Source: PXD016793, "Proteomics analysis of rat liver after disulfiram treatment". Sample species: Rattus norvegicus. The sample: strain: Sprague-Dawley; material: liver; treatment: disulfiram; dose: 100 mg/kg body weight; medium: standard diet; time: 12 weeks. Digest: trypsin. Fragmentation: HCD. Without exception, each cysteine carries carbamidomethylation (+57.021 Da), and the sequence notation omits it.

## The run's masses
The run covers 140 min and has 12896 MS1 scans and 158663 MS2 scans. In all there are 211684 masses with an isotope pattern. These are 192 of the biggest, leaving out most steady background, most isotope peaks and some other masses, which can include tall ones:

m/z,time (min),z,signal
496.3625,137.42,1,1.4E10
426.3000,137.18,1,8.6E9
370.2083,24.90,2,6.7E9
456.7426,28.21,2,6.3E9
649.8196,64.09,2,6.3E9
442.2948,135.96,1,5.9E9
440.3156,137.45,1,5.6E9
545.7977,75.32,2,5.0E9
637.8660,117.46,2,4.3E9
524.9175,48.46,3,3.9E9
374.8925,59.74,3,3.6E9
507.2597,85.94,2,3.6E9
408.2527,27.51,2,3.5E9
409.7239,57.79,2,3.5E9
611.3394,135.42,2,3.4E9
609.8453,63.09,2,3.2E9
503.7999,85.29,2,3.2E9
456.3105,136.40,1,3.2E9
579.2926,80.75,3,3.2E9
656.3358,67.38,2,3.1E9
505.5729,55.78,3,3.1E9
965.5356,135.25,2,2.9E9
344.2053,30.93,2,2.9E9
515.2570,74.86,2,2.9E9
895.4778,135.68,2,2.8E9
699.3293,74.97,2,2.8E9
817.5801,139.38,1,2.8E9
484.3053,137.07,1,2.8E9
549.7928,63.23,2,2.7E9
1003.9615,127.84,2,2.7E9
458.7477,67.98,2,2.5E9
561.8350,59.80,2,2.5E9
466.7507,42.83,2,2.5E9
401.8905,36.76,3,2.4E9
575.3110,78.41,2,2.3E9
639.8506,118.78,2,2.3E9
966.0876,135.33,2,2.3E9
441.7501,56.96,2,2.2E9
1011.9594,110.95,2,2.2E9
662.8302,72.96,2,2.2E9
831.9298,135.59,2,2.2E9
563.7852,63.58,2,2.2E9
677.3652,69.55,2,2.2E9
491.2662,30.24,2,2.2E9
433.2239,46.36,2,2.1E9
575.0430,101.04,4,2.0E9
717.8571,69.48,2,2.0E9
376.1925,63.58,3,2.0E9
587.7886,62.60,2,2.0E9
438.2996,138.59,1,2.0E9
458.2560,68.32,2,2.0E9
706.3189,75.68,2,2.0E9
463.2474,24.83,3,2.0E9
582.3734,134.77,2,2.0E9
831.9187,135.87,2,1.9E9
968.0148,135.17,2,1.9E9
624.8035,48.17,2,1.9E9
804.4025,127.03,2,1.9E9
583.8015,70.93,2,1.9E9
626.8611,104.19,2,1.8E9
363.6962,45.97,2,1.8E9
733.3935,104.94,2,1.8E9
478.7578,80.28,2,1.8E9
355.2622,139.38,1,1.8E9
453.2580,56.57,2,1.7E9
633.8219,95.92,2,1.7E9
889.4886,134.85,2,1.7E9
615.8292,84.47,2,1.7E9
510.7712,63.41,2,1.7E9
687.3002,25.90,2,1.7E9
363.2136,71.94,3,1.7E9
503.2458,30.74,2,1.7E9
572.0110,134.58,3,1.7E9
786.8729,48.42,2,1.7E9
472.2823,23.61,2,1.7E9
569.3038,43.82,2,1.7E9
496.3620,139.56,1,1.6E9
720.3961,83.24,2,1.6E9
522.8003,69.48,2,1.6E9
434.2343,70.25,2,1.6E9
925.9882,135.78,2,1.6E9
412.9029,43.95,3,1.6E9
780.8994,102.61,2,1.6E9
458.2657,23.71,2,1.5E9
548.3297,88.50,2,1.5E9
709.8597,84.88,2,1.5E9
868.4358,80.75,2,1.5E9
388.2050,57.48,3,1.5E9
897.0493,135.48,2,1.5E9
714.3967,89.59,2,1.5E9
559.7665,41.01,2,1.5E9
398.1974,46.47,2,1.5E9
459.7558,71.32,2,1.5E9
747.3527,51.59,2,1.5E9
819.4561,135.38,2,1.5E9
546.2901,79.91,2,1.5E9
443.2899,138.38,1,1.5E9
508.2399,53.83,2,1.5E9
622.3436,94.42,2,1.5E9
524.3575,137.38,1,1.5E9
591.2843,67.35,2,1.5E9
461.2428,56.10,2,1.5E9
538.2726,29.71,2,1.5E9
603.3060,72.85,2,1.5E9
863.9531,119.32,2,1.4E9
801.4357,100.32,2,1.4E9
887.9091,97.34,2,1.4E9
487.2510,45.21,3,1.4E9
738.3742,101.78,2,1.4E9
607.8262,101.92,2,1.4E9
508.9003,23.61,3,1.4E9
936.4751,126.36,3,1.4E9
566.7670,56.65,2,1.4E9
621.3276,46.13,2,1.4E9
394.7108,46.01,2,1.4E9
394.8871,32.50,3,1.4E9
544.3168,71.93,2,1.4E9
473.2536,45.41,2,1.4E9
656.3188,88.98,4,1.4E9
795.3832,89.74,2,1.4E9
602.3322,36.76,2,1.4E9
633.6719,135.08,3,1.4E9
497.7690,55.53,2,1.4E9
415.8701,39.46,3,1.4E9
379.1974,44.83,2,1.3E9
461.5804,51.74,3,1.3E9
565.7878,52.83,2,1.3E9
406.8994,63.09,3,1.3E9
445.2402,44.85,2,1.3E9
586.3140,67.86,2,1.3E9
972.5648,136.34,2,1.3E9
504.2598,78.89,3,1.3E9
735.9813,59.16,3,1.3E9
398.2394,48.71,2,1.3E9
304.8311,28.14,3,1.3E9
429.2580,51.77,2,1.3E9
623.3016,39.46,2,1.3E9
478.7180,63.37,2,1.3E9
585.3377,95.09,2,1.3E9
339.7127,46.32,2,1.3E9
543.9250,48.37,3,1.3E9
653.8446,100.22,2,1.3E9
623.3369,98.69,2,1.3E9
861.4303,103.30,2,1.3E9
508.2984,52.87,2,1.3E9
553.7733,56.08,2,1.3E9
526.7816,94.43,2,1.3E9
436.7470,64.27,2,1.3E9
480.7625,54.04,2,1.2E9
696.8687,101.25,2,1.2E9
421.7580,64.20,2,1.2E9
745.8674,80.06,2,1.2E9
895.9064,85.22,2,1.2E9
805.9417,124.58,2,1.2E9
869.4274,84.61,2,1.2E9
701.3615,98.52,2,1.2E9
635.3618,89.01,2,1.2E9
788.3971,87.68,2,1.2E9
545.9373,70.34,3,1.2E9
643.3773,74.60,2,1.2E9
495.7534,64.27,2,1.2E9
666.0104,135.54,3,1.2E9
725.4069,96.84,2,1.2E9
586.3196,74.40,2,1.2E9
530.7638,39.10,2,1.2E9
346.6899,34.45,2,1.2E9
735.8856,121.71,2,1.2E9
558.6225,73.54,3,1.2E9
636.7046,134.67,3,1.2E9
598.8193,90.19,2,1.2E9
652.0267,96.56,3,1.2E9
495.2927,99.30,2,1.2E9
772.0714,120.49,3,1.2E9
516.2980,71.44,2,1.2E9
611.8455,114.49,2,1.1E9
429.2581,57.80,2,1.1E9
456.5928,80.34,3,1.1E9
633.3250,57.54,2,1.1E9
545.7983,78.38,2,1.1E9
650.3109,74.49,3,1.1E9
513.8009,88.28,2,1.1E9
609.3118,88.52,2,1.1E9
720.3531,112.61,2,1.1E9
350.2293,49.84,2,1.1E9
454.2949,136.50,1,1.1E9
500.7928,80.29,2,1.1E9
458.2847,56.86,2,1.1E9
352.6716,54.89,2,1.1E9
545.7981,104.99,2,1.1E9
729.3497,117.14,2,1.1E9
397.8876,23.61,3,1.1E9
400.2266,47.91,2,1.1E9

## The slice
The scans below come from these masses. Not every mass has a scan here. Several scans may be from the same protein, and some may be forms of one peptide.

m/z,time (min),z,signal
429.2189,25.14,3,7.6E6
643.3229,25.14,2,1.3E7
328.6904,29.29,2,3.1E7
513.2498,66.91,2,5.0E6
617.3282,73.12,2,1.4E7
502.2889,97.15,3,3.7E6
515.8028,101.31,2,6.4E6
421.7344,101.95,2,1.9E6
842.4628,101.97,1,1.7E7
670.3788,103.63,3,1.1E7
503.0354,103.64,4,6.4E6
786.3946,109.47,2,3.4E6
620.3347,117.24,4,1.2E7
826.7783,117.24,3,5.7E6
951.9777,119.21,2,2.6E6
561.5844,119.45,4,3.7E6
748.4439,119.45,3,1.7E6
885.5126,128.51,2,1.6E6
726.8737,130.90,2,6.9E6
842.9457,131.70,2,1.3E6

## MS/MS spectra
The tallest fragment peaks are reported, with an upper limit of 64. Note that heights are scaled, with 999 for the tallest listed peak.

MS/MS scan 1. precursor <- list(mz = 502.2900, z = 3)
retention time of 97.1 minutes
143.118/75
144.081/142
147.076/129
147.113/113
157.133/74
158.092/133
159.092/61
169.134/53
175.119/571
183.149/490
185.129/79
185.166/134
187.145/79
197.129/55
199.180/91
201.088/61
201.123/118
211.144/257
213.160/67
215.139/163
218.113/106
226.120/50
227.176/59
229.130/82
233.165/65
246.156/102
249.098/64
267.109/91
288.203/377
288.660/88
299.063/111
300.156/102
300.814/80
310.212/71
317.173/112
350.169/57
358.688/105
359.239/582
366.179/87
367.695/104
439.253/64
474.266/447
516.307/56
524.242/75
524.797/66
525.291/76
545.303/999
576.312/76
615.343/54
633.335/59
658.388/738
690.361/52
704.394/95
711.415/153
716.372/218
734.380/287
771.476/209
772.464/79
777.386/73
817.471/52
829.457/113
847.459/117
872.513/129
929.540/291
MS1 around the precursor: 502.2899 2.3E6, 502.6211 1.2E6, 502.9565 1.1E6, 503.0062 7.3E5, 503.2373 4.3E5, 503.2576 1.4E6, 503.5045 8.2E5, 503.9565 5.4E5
Proposed peptide: PLVEHGTILADIAR 0.99
Labelled peaks: int(LA-CO) (157.133) | y1-NH3 (158.092) | y1 (175.119) | a2 (183.149) | int(LA) (185.129) | int(LV-CO) (185.166) | int(TI-CO) (187.145) | int(TI-H2O) (197.129) | int(IL-CO) (199.180) | b2 (211.144) | int(LV) (213.160) | int(TI) (215.139) | int(IL) (227.176) | y2-NH3 (229.130) | y2 (246.156) | int(EH-H2O) (249.098) | int(EH) (267.109) | b5^2 (288.660) | int(LAD) (300.156) | b3 (310.212) | b6^2 (317.173) | b7-H2O^2 (358.688) | y3 (359.239) | int(VEH) (366.179) | b7^2 (367.695) | b4 (439.253) | y4 (474.266) | y10-H2O^2 (524.797) | y10-NH3^2 (525.291) | y5 (545.303) | b5 (576.312) | b6 (633.335) | y6 (658.388) | y13^2 (704.394) | b7-H2O (716.372) | b7 (734.380) | y7 (771.476) | b8-H2O (829.457) | b8 (847.459) | y8 (872.513) | y9 (929.540)

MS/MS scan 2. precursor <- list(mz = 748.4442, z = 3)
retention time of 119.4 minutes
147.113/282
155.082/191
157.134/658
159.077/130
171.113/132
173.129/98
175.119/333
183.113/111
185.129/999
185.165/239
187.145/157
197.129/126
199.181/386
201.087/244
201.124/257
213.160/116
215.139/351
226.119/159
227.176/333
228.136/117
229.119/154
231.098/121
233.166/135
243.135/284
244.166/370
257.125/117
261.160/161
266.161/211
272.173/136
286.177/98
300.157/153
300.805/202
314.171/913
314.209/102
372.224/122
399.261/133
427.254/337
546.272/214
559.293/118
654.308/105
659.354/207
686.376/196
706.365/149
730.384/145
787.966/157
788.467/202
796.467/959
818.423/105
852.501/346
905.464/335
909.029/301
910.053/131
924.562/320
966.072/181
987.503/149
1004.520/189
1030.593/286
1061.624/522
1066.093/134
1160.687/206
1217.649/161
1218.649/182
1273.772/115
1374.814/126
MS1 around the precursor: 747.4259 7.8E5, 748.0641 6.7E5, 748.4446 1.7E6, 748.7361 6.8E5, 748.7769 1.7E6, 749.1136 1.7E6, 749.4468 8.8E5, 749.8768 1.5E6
Proposed peptide: IAELLETVTLVHKPVSLQPR 0.99
Labelled peaks: a2 (157.134) | int(TV-CO) (173.129) | y1 (175.119) | int(TV-H2O) (183.113) | b2 (185.129) | int(LV-CO) (185.165) | int(TL-CO) (187.145) | int(PV) (197.129) | int(LL-CO) (199.181) | int(AE) (201.087) | int(TV) (201.124) | int(LV) (213.160) | int(TL) (215.139) | int(QP) (226.119) | int(LL) (227.176) | int(ET) (231.098) | int(EL) (243.135) | int(HK) (266.161) | y2 (272.173) | a3 (286.177) | b3 (314.171) | int(VTL) (314.209) | a4 (399.261) | b4 (427.254) | y14^2 (787.966) | y14^2 13C (788.467) | y7 (796.467) | y15^2 (852.501) | y16^2 (909.029) | y8 (924.562) | y9 (1061.624) | y10 (1160.687) | y11 (1273.772) | y12 (1374.814)

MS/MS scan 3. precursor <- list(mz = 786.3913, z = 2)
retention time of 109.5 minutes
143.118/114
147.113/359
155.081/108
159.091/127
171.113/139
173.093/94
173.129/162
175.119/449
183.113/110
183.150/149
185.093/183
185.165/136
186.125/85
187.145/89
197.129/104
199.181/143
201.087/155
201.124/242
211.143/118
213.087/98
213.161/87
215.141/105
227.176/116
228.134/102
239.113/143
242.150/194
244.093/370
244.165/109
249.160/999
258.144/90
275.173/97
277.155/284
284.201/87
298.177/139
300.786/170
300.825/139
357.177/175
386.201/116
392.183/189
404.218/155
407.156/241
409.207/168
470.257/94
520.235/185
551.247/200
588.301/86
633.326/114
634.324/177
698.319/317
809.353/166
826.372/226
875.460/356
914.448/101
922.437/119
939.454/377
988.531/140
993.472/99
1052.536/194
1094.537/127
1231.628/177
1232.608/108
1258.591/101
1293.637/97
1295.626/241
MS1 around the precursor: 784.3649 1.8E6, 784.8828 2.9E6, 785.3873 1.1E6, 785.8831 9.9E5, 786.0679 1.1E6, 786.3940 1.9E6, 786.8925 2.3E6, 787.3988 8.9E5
Proposed peptide: LYDQLLQFM[Oxidation]EQK 0.99
Labelled peaks: y1 (147.113) | a2 (249.160) | y2-NH3 (258.144) | y2 (275.173) | b2 (277.155) | int(DQL) (357.177) | y3-H2O (386.201) | b3 (392.183) | y3 (404.218) | int(YDQ) (407.156) | int(DQLL) (470.257) | b4 (520.235) | y4 (551.247) | b5 (633.326) | y5 (698.319) | y6-NH3 (809.353) | y6 (826.372) | y7-CH4SO (875.460) | y7-NH3 (922.437) | y7 (939.454) | y8 (1052.536) | y10-CH4SO (1231.628) | y10 (1295.626)

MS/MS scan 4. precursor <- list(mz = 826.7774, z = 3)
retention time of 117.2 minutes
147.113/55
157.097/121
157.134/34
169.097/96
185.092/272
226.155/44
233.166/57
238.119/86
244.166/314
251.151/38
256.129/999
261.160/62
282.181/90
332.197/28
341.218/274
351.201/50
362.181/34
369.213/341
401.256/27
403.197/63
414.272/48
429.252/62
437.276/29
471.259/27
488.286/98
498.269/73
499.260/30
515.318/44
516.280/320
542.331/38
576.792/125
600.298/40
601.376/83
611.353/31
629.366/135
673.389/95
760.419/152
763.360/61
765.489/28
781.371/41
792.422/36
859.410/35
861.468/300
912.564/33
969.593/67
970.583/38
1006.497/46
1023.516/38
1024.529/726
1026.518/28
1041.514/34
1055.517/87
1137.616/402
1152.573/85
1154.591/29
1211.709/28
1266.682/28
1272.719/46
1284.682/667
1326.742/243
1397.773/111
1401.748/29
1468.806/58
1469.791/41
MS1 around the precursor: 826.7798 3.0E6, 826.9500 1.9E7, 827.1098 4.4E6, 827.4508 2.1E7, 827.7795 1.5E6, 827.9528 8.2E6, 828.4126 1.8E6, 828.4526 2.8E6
Proposed peptide: VIRPLSVFGLEDPPGGHGEVQFK 0.90
Labelled peaks: y1 (147.113) | y4^2 (261.160) | y11^2 (576.792) | b7 (765.489) | b8 (912.564) | b9 (969.593) | y10 (1055.517) | y11 (1152.573) | b11 (1211.709) | b12 (1326.742)

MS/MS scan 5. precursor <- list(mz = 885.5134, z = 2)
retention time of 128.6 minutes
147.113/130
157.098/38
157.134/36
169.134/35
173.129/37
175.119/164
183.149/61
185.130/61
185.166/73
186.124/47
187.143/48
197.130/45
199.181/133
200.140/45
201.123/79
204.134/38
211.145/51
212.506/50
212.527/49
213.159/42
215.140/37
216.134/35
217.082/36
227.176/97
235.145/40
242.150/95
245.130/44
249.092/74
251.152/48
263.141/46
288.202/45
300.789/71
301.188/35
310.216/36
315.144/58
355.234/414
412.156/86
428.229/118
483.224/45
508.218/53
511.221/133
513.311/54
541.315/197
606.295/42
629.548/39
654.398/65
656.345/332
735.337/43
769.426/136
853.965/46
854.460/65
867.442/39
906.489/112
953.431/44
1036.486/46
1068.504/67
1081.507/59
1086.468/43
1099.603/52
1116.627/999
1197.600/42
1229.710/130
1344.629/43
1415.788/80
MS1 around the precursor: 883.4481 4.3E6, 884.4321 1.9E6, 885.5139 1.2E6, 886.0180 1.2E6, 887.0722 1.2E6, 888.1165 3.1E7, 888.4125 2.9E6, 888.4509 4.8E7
Proposed peptide: LIQWLPLHLPQQQR 0.99
Labelled peaks: y1 (175.119) | int(LP-CO) (183.149) | a2 (199.181) | int(LP) (211.145) | b2 (227.176) | int(IQ) (242.150) | int(LH) (251.152) | int(QW) (315.144) | b3 (355.234) | int(IQW) (428.229) | b4 (541.315) | b5 (654.398) | y5 (656.345) | y6 (769.426) | y7 (906.489) | y9-NH3 (1099.603) | y9 (1116.627) | y10 (1229.710) | y11 (1415.788)

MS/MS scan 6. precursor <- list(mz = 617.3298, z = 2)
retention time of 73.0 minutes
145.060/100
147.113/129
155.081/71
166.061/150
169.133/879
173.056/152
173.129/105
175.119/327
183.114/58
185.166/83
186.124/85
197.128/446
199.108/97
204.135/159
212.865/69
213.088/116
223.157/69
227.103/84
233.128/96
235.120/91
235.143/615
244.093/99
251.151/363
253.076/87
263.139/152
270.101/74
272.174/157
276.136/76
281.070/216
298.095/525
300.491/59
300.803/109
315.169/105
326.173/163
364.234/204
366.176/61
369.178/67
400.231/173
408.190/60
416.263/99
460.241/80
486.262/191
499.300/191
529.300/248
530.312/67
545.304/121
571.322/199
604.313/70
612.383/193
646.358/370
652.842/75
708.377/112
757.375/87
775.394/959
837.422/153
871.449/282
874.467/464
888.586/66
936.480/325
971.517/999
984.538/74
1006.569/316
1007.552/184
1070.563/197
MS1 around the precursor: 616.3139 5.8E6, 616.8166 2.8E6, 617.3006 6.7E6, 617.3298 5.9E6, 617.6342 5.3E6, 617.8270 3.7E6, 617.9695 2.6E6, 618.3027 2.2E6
Proposed peptide: VYPVETELQR 0.99
Labelled peaks: y1 (175.119) | a2 (235.143) | b2 (263.139) | y5-NH3^2 (315.169) | int(PVE) (326.173) | y3 (416.263) | y8^2 (486.262) | y4 (545.304) | y5 (646.358) | y6-H2O (757.375) | y6 (775.394) | y7 (874.467) | y8 (971.517)
Probable co-eluting peptide: GDQENVHPDVM[Oxidation]LVQPR, 3+, precursor 617.30. Ions: b2 (173.056) | y2 (272.174) | y3 (400.231) | y4 (499.300) | y5 (612.383) | y9 (1070.563)

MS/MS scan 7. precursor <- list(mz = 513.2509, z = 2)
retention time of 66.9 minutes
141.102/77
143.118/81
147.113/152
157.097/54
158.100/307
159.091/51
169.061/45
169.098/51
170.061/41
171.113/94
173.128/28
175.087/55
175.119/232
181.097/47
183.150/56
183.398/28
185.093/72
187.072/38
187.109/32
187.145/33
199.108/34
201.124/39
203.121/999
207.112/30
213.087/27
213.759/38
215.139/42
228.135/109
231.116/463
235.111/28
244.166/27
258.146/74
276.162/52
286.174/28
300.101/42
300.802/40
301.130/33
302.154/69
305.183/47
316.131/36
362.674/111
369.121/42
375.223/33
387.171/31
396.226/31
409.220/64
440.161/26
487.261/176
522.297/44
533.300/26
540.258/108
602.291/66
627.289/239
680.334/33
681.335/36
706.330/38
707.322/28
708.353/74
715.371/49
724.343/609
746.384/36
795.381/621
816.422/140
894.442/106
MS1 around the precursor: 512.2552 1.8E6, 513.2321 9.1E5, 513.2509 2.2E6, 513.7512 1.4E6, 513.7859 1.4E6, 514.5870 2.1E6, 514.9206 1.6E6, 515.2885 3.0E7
Proposed peptide: MVAPSMAYR 0.99
Labelled peaks: int(AP-CO) (141.102) | int(VA-CO) (143.118) | int(PS-CO) (157.097) | int(AP) (169.098) | int(VA) (171.113) | y1 (175.119) | int(PS) (185.093) | a2 (203.121) | b2 (231.116) | b3 (302.154) | int(PSM) (316.131) | y6^2 (362.674) | int(APSM) (387.171) | y3 (409.220) | y4 (540.258) | y5 (627.289) | y6-H2O (706.330) | y6-NH3 (707.322) | y6 (724.343) | y7 (795.381) | y8 (894.442)

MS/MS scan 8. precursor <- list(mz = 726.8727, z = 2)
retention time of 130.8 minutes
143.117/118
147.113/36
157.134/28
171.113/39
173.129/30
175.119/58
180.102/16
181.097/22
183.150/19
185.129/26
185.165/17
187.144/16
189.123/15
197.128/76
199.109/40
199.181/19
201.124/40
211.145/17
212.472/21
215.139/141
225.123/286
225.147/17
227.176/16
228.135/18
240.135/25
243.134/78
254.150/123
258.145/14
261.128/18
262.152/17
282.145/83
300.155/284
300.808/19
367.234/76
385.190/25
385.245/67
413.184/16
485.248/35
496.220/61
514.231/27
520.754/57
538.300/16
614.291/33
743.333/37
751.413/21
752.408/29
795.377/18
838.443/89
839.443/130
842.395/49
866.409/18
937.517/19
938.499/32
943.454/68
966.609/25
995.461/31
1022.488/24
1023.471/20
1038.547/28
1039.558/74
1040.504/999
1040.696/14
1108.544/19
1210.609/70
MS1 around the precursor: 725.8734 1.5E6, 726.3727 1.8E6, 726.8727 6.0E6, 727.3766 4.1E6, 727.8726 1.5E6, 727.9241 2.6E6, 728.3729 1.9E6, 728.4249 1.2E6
Proposed peptide: ELGIPTVEEYFR 0.99
Labelled peaks: int(LG-CO) (143.117) | int(LG) (171.113) | int(TV-CO) (173.129) | y1 (175.119) | int(PT-H2O) (181.097) | int(IP-CO) (183.150) | int(PT) (199.109) | int(TV) (201.124) | int(IP) (211.145) | a2 (215.139) | b2-H2O (225.123) | b2 (243.134) | b3-H2O (282.145) | b3 (300.155) | y3 (485.248) | y8^2 (520.754) | y4 (614.291) | y5 (743.333) | b8 (839.443) | y6 (842.395) | y7 (943.454) | y8-H2O (1022.488) | y8-NH3 (1023.471) | y8 (1040.504) | y10 (1210.609)

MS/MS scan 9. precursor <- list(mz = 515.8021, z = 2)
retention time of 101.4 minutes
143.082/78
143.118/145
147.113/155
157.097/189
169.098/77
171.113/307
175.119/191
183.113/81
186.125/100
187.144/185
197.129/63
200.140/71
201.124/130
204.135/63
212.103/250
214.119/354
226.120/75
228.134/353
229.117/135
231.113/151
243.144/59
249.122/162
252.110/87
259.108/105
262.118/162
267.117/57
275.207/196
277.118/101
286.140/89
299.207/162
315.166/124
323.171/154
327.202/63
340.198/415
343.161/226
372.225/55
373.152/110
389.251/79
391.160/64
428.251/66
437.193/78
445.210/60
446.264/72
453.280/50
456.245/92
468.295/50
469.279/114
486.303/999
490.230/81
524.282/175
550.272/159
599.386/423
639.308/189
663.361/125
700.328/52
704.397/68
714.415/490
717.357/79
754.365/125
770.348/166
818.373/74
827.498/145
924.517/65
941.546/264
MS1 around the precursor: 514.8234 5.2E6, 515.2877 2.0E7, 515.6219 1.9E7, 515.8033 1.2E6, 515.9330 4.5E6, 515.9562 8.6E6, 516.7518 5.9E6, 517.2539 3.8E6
Proposed peptide: AAALEIAMIK 0.90
Labelled peaks: b2 (143.082) | y1 (147.113) | a3 (186.125) | b3 (214.119) | a4 (299.207) | b4 (327.202) | a5 (428.251) | b5 (456.245) | y6 (704.397) | y9-H2O (941.546)
Probable co-eluting peptide: LGGVEFNIDLPNKK, 3+, precursor 515.29. Ions: b2 (171.113) | b3 (228.134) | y2 (275.207) | y3 (389.251) | y4 (486.303) | y5 (599.386) | y6 (714.415) | b7 (717.357) | y7 (827.498)

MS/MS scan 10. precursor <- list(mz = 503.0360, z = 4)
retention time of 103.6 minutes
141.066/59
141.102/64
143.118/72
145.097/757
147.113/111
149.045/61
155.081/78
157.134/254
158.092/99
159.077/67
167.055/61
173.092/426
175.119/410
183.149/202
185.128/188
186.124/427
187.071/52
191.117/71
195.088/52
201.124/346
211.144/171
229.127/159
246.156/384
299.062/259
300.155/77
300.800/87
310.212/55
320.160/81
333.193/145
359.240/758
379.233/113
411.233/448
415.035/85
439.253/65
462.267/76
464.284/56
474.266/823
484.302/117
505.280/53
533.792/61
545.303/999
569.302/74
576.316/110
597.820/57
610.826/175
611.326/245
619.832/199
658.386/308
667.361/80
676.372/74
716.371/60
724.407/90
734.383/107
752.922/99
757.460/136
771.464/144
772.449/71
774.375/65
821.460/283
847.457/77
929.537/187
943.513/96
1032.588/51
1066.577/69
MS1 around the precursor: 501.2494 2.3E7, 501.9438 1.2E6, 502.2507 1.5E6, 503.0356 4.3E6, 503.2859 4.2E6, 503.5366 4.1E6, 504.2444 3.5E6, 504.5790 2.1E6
Against scan 1, this peptide measures about 504.27 Da heavier. Recurring here: that scan's y1, y2, y3, y4, y5, y6, y7 and y9. Moved by the same mass, divided by the ion's charge: scan 1's b4 to 943.513 (b9 here), b6^2 to 569.302 (b11^2 here), b7^2 to 619.832 (b12^2 here).
Proposed peptide: TAFGKPLVEHGTILADIAR 0.99
Labelled peaks: int(GT-H2O) (141.066) | a2 (145.097) | b2-H2O (155.081) | int(LA-CO) (157.134) | y1-NH3 (158.092) | int(GT) (159.077) | b2 (173.092) | y1 (175.119) | int(PL-CO) (183.149) | int(LA) (185.128) | int(GK) (186.124) | int(AD) (187.071) | int(HG) (195.088) | int(PL) (211.144) | y2-NH3 (229.127) | y2 (246.156) | int(LAD) (300.155) | int(PLV) (310.212) | b3 (320.160) | int(FGK) (333.193) | y3 (359.240) | int(PLVE) (439.253) | y4 (474.266) | b5 (505.280) | y5 (545.303) | b11^2 (569.302) | int(PLVEH) (576.316) | b12-H2O^2 (610.826) | b12-NH3^2 (611.326) | b12^2 (619.832) | y6 (658.386) | b13-H2O^2 (667.361) | b13^2 (676.372) | b14-NH3^2 (724.407) | y14^2 (752.922) | y7 (771.464) | y9 (929.537) | b9 (943.513)

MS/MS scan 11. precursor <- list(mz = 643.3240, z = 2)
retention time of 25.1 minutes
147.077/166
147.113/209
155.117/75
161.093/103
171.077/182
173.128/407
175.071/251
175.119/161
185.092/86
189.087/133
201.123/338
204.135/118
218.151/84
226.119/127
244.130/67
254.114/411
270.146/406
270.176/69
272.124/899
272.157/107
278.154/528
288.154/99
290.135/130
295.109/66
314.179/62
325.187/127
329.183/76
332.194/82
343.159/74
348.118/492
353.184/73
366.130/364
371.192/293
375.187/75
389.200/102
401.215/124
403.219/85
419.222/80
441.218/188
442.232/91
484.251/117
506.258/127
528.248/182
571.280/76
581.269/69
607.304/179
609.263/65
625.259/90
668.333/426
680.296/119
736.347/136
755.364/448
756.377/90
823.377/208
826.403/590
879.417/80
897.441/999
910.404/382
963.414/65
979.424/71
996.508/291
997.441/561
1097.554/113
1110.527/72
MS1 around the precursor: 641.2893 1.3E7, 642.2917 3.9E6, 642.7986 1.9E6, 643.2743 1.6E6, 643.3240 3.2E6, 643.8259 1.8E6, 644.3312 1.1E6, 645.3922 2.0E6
Proposed peptide: STTVAASPSHEAK 0.99
Labelled peaks: y1 (147.113) | a2 (161.093) | b2-H2O (171.077) | int(SP) (185.092) | b2 (189.087) | y2-NH3 (201.123) | y2 (218.151) | b3-H2O (272.124) | int(TVA) (272.157) | b3 (290.135) | y3-H2O (329.183) | int(ASPS) (343.159) | b4-H2O (371.192) | b4 (389.200) | b5-H2O (442.232) | y4 (484.251) | y5 (571.280) | y6 (668.333) | y7 (755.364) | y8 (826.403) | y9-H2O (879.417) | y9 (897.441) | y10 (996.508) | y11 (1097.554)

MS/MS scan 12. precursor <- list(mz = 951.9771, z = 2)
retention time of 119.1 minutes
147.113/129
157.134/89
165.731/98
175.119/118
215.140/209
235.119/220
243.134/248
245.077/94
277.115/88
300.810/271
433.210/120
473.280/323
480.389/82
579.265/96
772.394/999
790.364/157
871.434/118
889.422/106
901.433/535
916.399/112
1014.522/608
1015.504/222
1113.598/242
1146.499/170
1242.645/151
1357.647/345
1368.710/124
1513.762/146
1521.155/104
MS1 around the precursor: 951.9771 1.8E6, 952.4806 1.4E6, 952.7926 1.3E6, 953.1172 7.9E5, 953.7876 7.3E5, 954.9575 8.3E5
Proposed peptide: IEFGVDEVIEPSDGLQR 0.99
Labelled peaks: y1 (175.119) | a2 (215.140) | b2 (243.134) | int(DE) (245.077) | int(EFGV) (433.210) | y4 (473.280) | y7 (772.394) | b7 (790.364) | b8-H2O (871.434) | b8 (889.422) | y8 (901.433) | y9 (1014.522) | y10 (1113.598) | y11 (1242.645) | y12 (1357.647) | y14 (1513.762)

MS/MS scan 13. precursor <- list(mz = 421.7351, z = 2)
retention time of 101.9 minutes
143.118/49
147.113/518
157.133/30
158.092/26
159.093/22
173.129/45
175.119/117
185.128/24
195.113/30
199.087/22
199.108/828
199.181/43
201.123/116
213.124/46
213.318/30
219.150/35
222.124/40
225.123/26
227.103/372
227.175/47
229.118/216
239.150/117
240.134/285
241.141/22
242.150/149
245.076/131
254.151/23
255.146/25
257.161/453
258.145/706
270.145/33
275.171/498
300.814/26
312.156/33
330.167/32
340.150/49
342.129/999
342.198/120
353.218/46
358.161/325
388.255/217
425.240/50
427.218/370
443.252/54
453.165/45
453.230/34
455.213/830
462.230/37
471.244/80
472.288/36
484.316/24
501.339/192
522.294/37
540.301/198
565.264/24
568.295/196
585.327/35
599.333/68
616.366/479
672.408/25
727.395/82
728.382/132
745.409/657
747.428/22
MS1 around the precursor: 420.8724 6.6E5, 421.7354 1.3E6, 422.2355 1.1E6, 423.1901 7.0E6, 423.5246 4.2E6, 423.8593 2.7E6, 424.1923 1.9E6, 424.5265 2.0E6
Proposed peptide: [Gln->pyro-Glu]-QTELLQK 0.85; or something unlisted 0.15
Labelled peaks: y1 (147.113) | y2-H2O (257.161) | y2-NH3 (258.145) | y2 (275.171) | b3 (342.129) | y3 (388.255) | a4 (427.218) | b4 (455.213) | y4-NH3 (484.316) | y4 (501.339) | a5 (540.301) | b5 (568.295)

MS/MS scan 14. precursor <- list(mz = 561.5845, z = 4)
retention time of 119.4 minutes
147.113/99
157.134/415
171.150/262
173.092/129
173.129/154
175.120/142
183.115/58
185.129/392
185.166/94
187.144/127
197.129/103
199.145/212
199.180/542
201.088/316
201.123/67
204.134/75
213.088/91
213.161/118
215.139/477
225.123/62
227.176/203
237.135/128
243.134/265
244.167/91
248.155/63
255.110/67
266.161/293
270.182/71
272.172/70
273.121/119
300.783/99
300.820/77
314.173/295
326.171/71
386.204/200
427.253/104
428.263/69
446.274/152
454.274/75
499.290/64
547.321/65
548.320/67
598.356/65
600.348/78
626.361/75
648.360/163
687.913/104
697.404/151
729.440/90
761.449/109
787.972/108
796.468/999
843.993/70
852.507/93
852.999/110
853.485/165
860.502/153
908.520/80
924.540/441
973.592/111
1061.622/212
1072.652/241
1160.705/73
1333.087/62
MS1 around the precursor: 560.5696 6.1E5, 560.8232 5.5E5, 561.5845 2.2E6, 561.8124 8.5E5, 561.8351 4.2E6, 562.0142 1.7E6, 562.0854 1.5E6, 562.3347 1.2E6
The same neutral mass as scan 2, in a different charge state and at about the same time. Shared peaks include scan 2's b4, y1, y2, y7, y9, y10, y14^2 and y15^2.
Proposed peptide: IAELLETVTLVHKPVSLQPR 0.99
Labelled peaks: a2 (157.134) | y1 (175.120) | b2 (185.129) | y2 (272.172) | b3 (314.173) | b4 (427.253) | y8-NH3^2 (454.274) | y5 (600.348) | y12^2 (687.913) | y14^2 (787.972) | y7 (796.468) | y15-NH3^2 (843.993) | y15^2 (852.507) | y9 (1061.622) | y10 (1160.705)

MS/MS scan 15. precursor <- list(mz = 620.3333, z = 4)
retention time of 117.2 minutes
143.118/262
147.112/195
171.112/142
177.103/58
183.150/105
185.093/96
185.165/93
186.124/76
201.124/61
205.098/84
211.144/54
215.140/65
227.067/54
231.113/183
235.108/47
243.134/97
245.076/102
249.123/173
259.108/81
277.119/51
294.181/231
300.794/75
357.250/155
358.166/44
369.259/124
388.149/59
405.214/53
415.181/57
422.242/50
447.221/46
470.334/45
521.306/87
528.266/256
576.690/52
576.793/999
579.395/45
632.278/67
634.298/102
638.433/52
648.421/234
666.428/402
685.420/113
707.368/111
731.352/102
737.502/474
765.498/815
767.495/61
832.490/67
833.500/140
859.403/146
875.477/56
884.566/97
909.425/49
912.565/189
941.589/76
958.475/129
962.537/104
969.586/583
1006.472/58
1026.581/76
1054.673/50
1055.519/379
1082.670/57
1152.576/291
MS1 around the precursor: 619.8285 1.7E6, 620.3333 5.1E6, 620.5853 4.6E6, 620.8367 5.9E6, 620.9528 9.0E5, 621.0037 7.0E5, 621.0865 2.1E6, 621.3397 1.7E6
The same neutral mass as scan 4, at another charge and at about the same time. Shared peaks include that scan's b7, b8, b9, y1, y10, y11 and y11^2.
Proposed peptide: VIRPLSVFGLEDPPGGHGEVQFK 0.99
Labelled peaks: int(GL-CO) (143.118) | y1 (147.112) | int(GL) (171.112) | int(FG-CO) (177.103) | int(PL-CO) (183.150) | a2 (185.165) | int(LS) (201.124) | int(FG) (205.098) | int(PL) (211.144) | int(LE-CO) (215.140) | int(ED-H2O) (227.067) | int(LE) (243.134) | int(ED) (245.076) | y2 (294.181) | b3 (369.259) | y3-NH3 (405.214) | int(GLED) (415.181) | y3 (422.242) | int(FGLE) (447.221) | y4 (521.306) | y10^2 (528.266) | y11^2 (576.793) | b5 (579.395) | y12^2 (634.298) | a6 (638.433) | b6-H2O (648.421) | b6 (666.428) | y6 (707.368) | a7 (737.502) | b7 (765.498) | a8 (884.566) | b8 (912.565) | a9 (941.589) | y9 (958.475) | b9 (969.586) | a10 (1054.673) | y10 (1055.519) | b10 (1082.670) | y11 (1152.576)

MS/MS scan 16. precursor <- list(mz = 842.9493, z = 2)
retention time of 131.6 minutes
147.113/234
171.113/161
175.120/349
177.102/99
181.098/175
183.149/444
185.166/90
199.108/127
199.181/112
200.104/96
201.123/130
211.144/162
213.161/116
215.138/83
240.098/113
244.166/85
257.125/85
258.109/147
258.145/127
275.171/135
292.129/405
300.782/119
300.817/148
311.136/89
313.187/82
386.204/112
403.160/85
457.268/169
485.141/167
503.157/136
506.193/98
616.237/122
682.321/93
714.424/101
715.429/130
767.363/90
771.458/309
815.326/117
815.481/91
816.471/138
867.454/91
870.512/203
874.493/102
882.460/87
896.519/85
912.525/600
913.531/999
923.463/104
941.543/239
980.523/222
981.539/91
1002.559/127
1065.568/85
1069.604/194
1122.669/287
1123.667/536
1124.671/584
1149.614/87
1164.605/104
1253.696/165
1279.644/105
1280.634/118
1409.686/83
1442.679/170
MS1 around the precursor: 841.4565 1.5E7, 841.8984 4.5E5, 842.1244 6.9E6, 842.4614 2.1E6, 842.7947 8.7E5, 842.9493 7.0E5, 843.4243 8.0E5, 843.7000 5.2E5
Proposed peptide: KLYDQLLQFMEQK selected as M+1 0.90
Labelled peaks: y1 (147.113) | y2-NH3 (258.145) | y2 (275.171) | y3-H2O (386.204) | y5 (682.321) | b7 (874.493) | y7 (923.463) | b8 (1002.559) | b9 (1149.614) | y9 (1164.605) | y10 (1279.644) | b11 (1409.686) | y11 (1442.679)

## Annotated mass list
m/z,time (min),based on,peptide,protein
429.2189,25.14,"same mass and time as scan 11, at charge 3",STTVAASPSHEAK,Acad10
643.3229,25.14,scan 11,STTVAASPSHEAK,Acad10
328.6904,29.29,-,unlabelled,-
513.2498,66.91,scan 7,MVAPSMAYR,Acad10
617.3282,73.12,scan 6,VYPVETELQR,Acad10
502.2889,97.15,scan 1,PLVEHGTILADIAR,Acad10
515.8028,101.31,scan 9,AAALEIAMIK,Acad10
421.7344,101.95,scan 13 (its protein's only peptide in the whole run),[Gln->pyro-Glu]-QTELLQK,Cntln (rests on one peptide)
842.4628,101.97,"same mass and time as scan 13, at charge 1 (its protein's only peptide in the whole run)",[Gln->pyro-Glu]-QTELLQK,Cntln (rests on one peptide)
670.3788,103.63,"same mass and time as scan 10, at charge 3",TAFGKPLVEHGTILADIAR,Acad10
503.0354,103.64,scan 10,TAFGKPLVEHGTILADIAR,Acad10
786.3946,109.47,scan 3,LYDQLLQFM[Oxidation]EQK,Acad10
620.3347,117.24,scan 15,VIRPLSVFGLEDPPGGHGEVQFK,Acad10
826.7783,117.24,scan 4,VIRPLSVFGLEDPPGGHGEVQFK,Acad10
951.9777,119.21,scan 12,IEFGVDEVIEPSDGLQR,Usp10
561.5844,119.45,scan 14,IAELLETVTLVHKPVSLQPR,Usp10
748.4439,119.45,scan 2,IAELLETVTLVHKPVSLQPR,Usp10
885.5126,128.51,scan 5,LIQWLPLHLPQQQR,Acad10
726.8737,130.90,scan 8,ELGIPTVEEYFR,Acad10
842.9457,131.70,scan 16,KLYDQLLQFMEQK selected as M+1,Acad10

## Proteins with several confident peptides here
- Scans 1, 3, 4, 5, 6, 7, 8, 9, 10, 11, 15 and 16: 11 peptides of Acyl-CoA dehydrogenase family, member 10 (Acad10, A0ABZ3NNP8). These scans cover residues 443-456, 522-533, 637-649, 665-687, 868-890, 944-962 and 988-1006 of its 1100 residues.
- Scans 2, 12 and 14: 2 peptides of Ubiquitin carboxyl-terminal hydrolase 10 (Usp10, Q3KR59). These scans cover residues 56-72 and 392-411 of its 794 residues.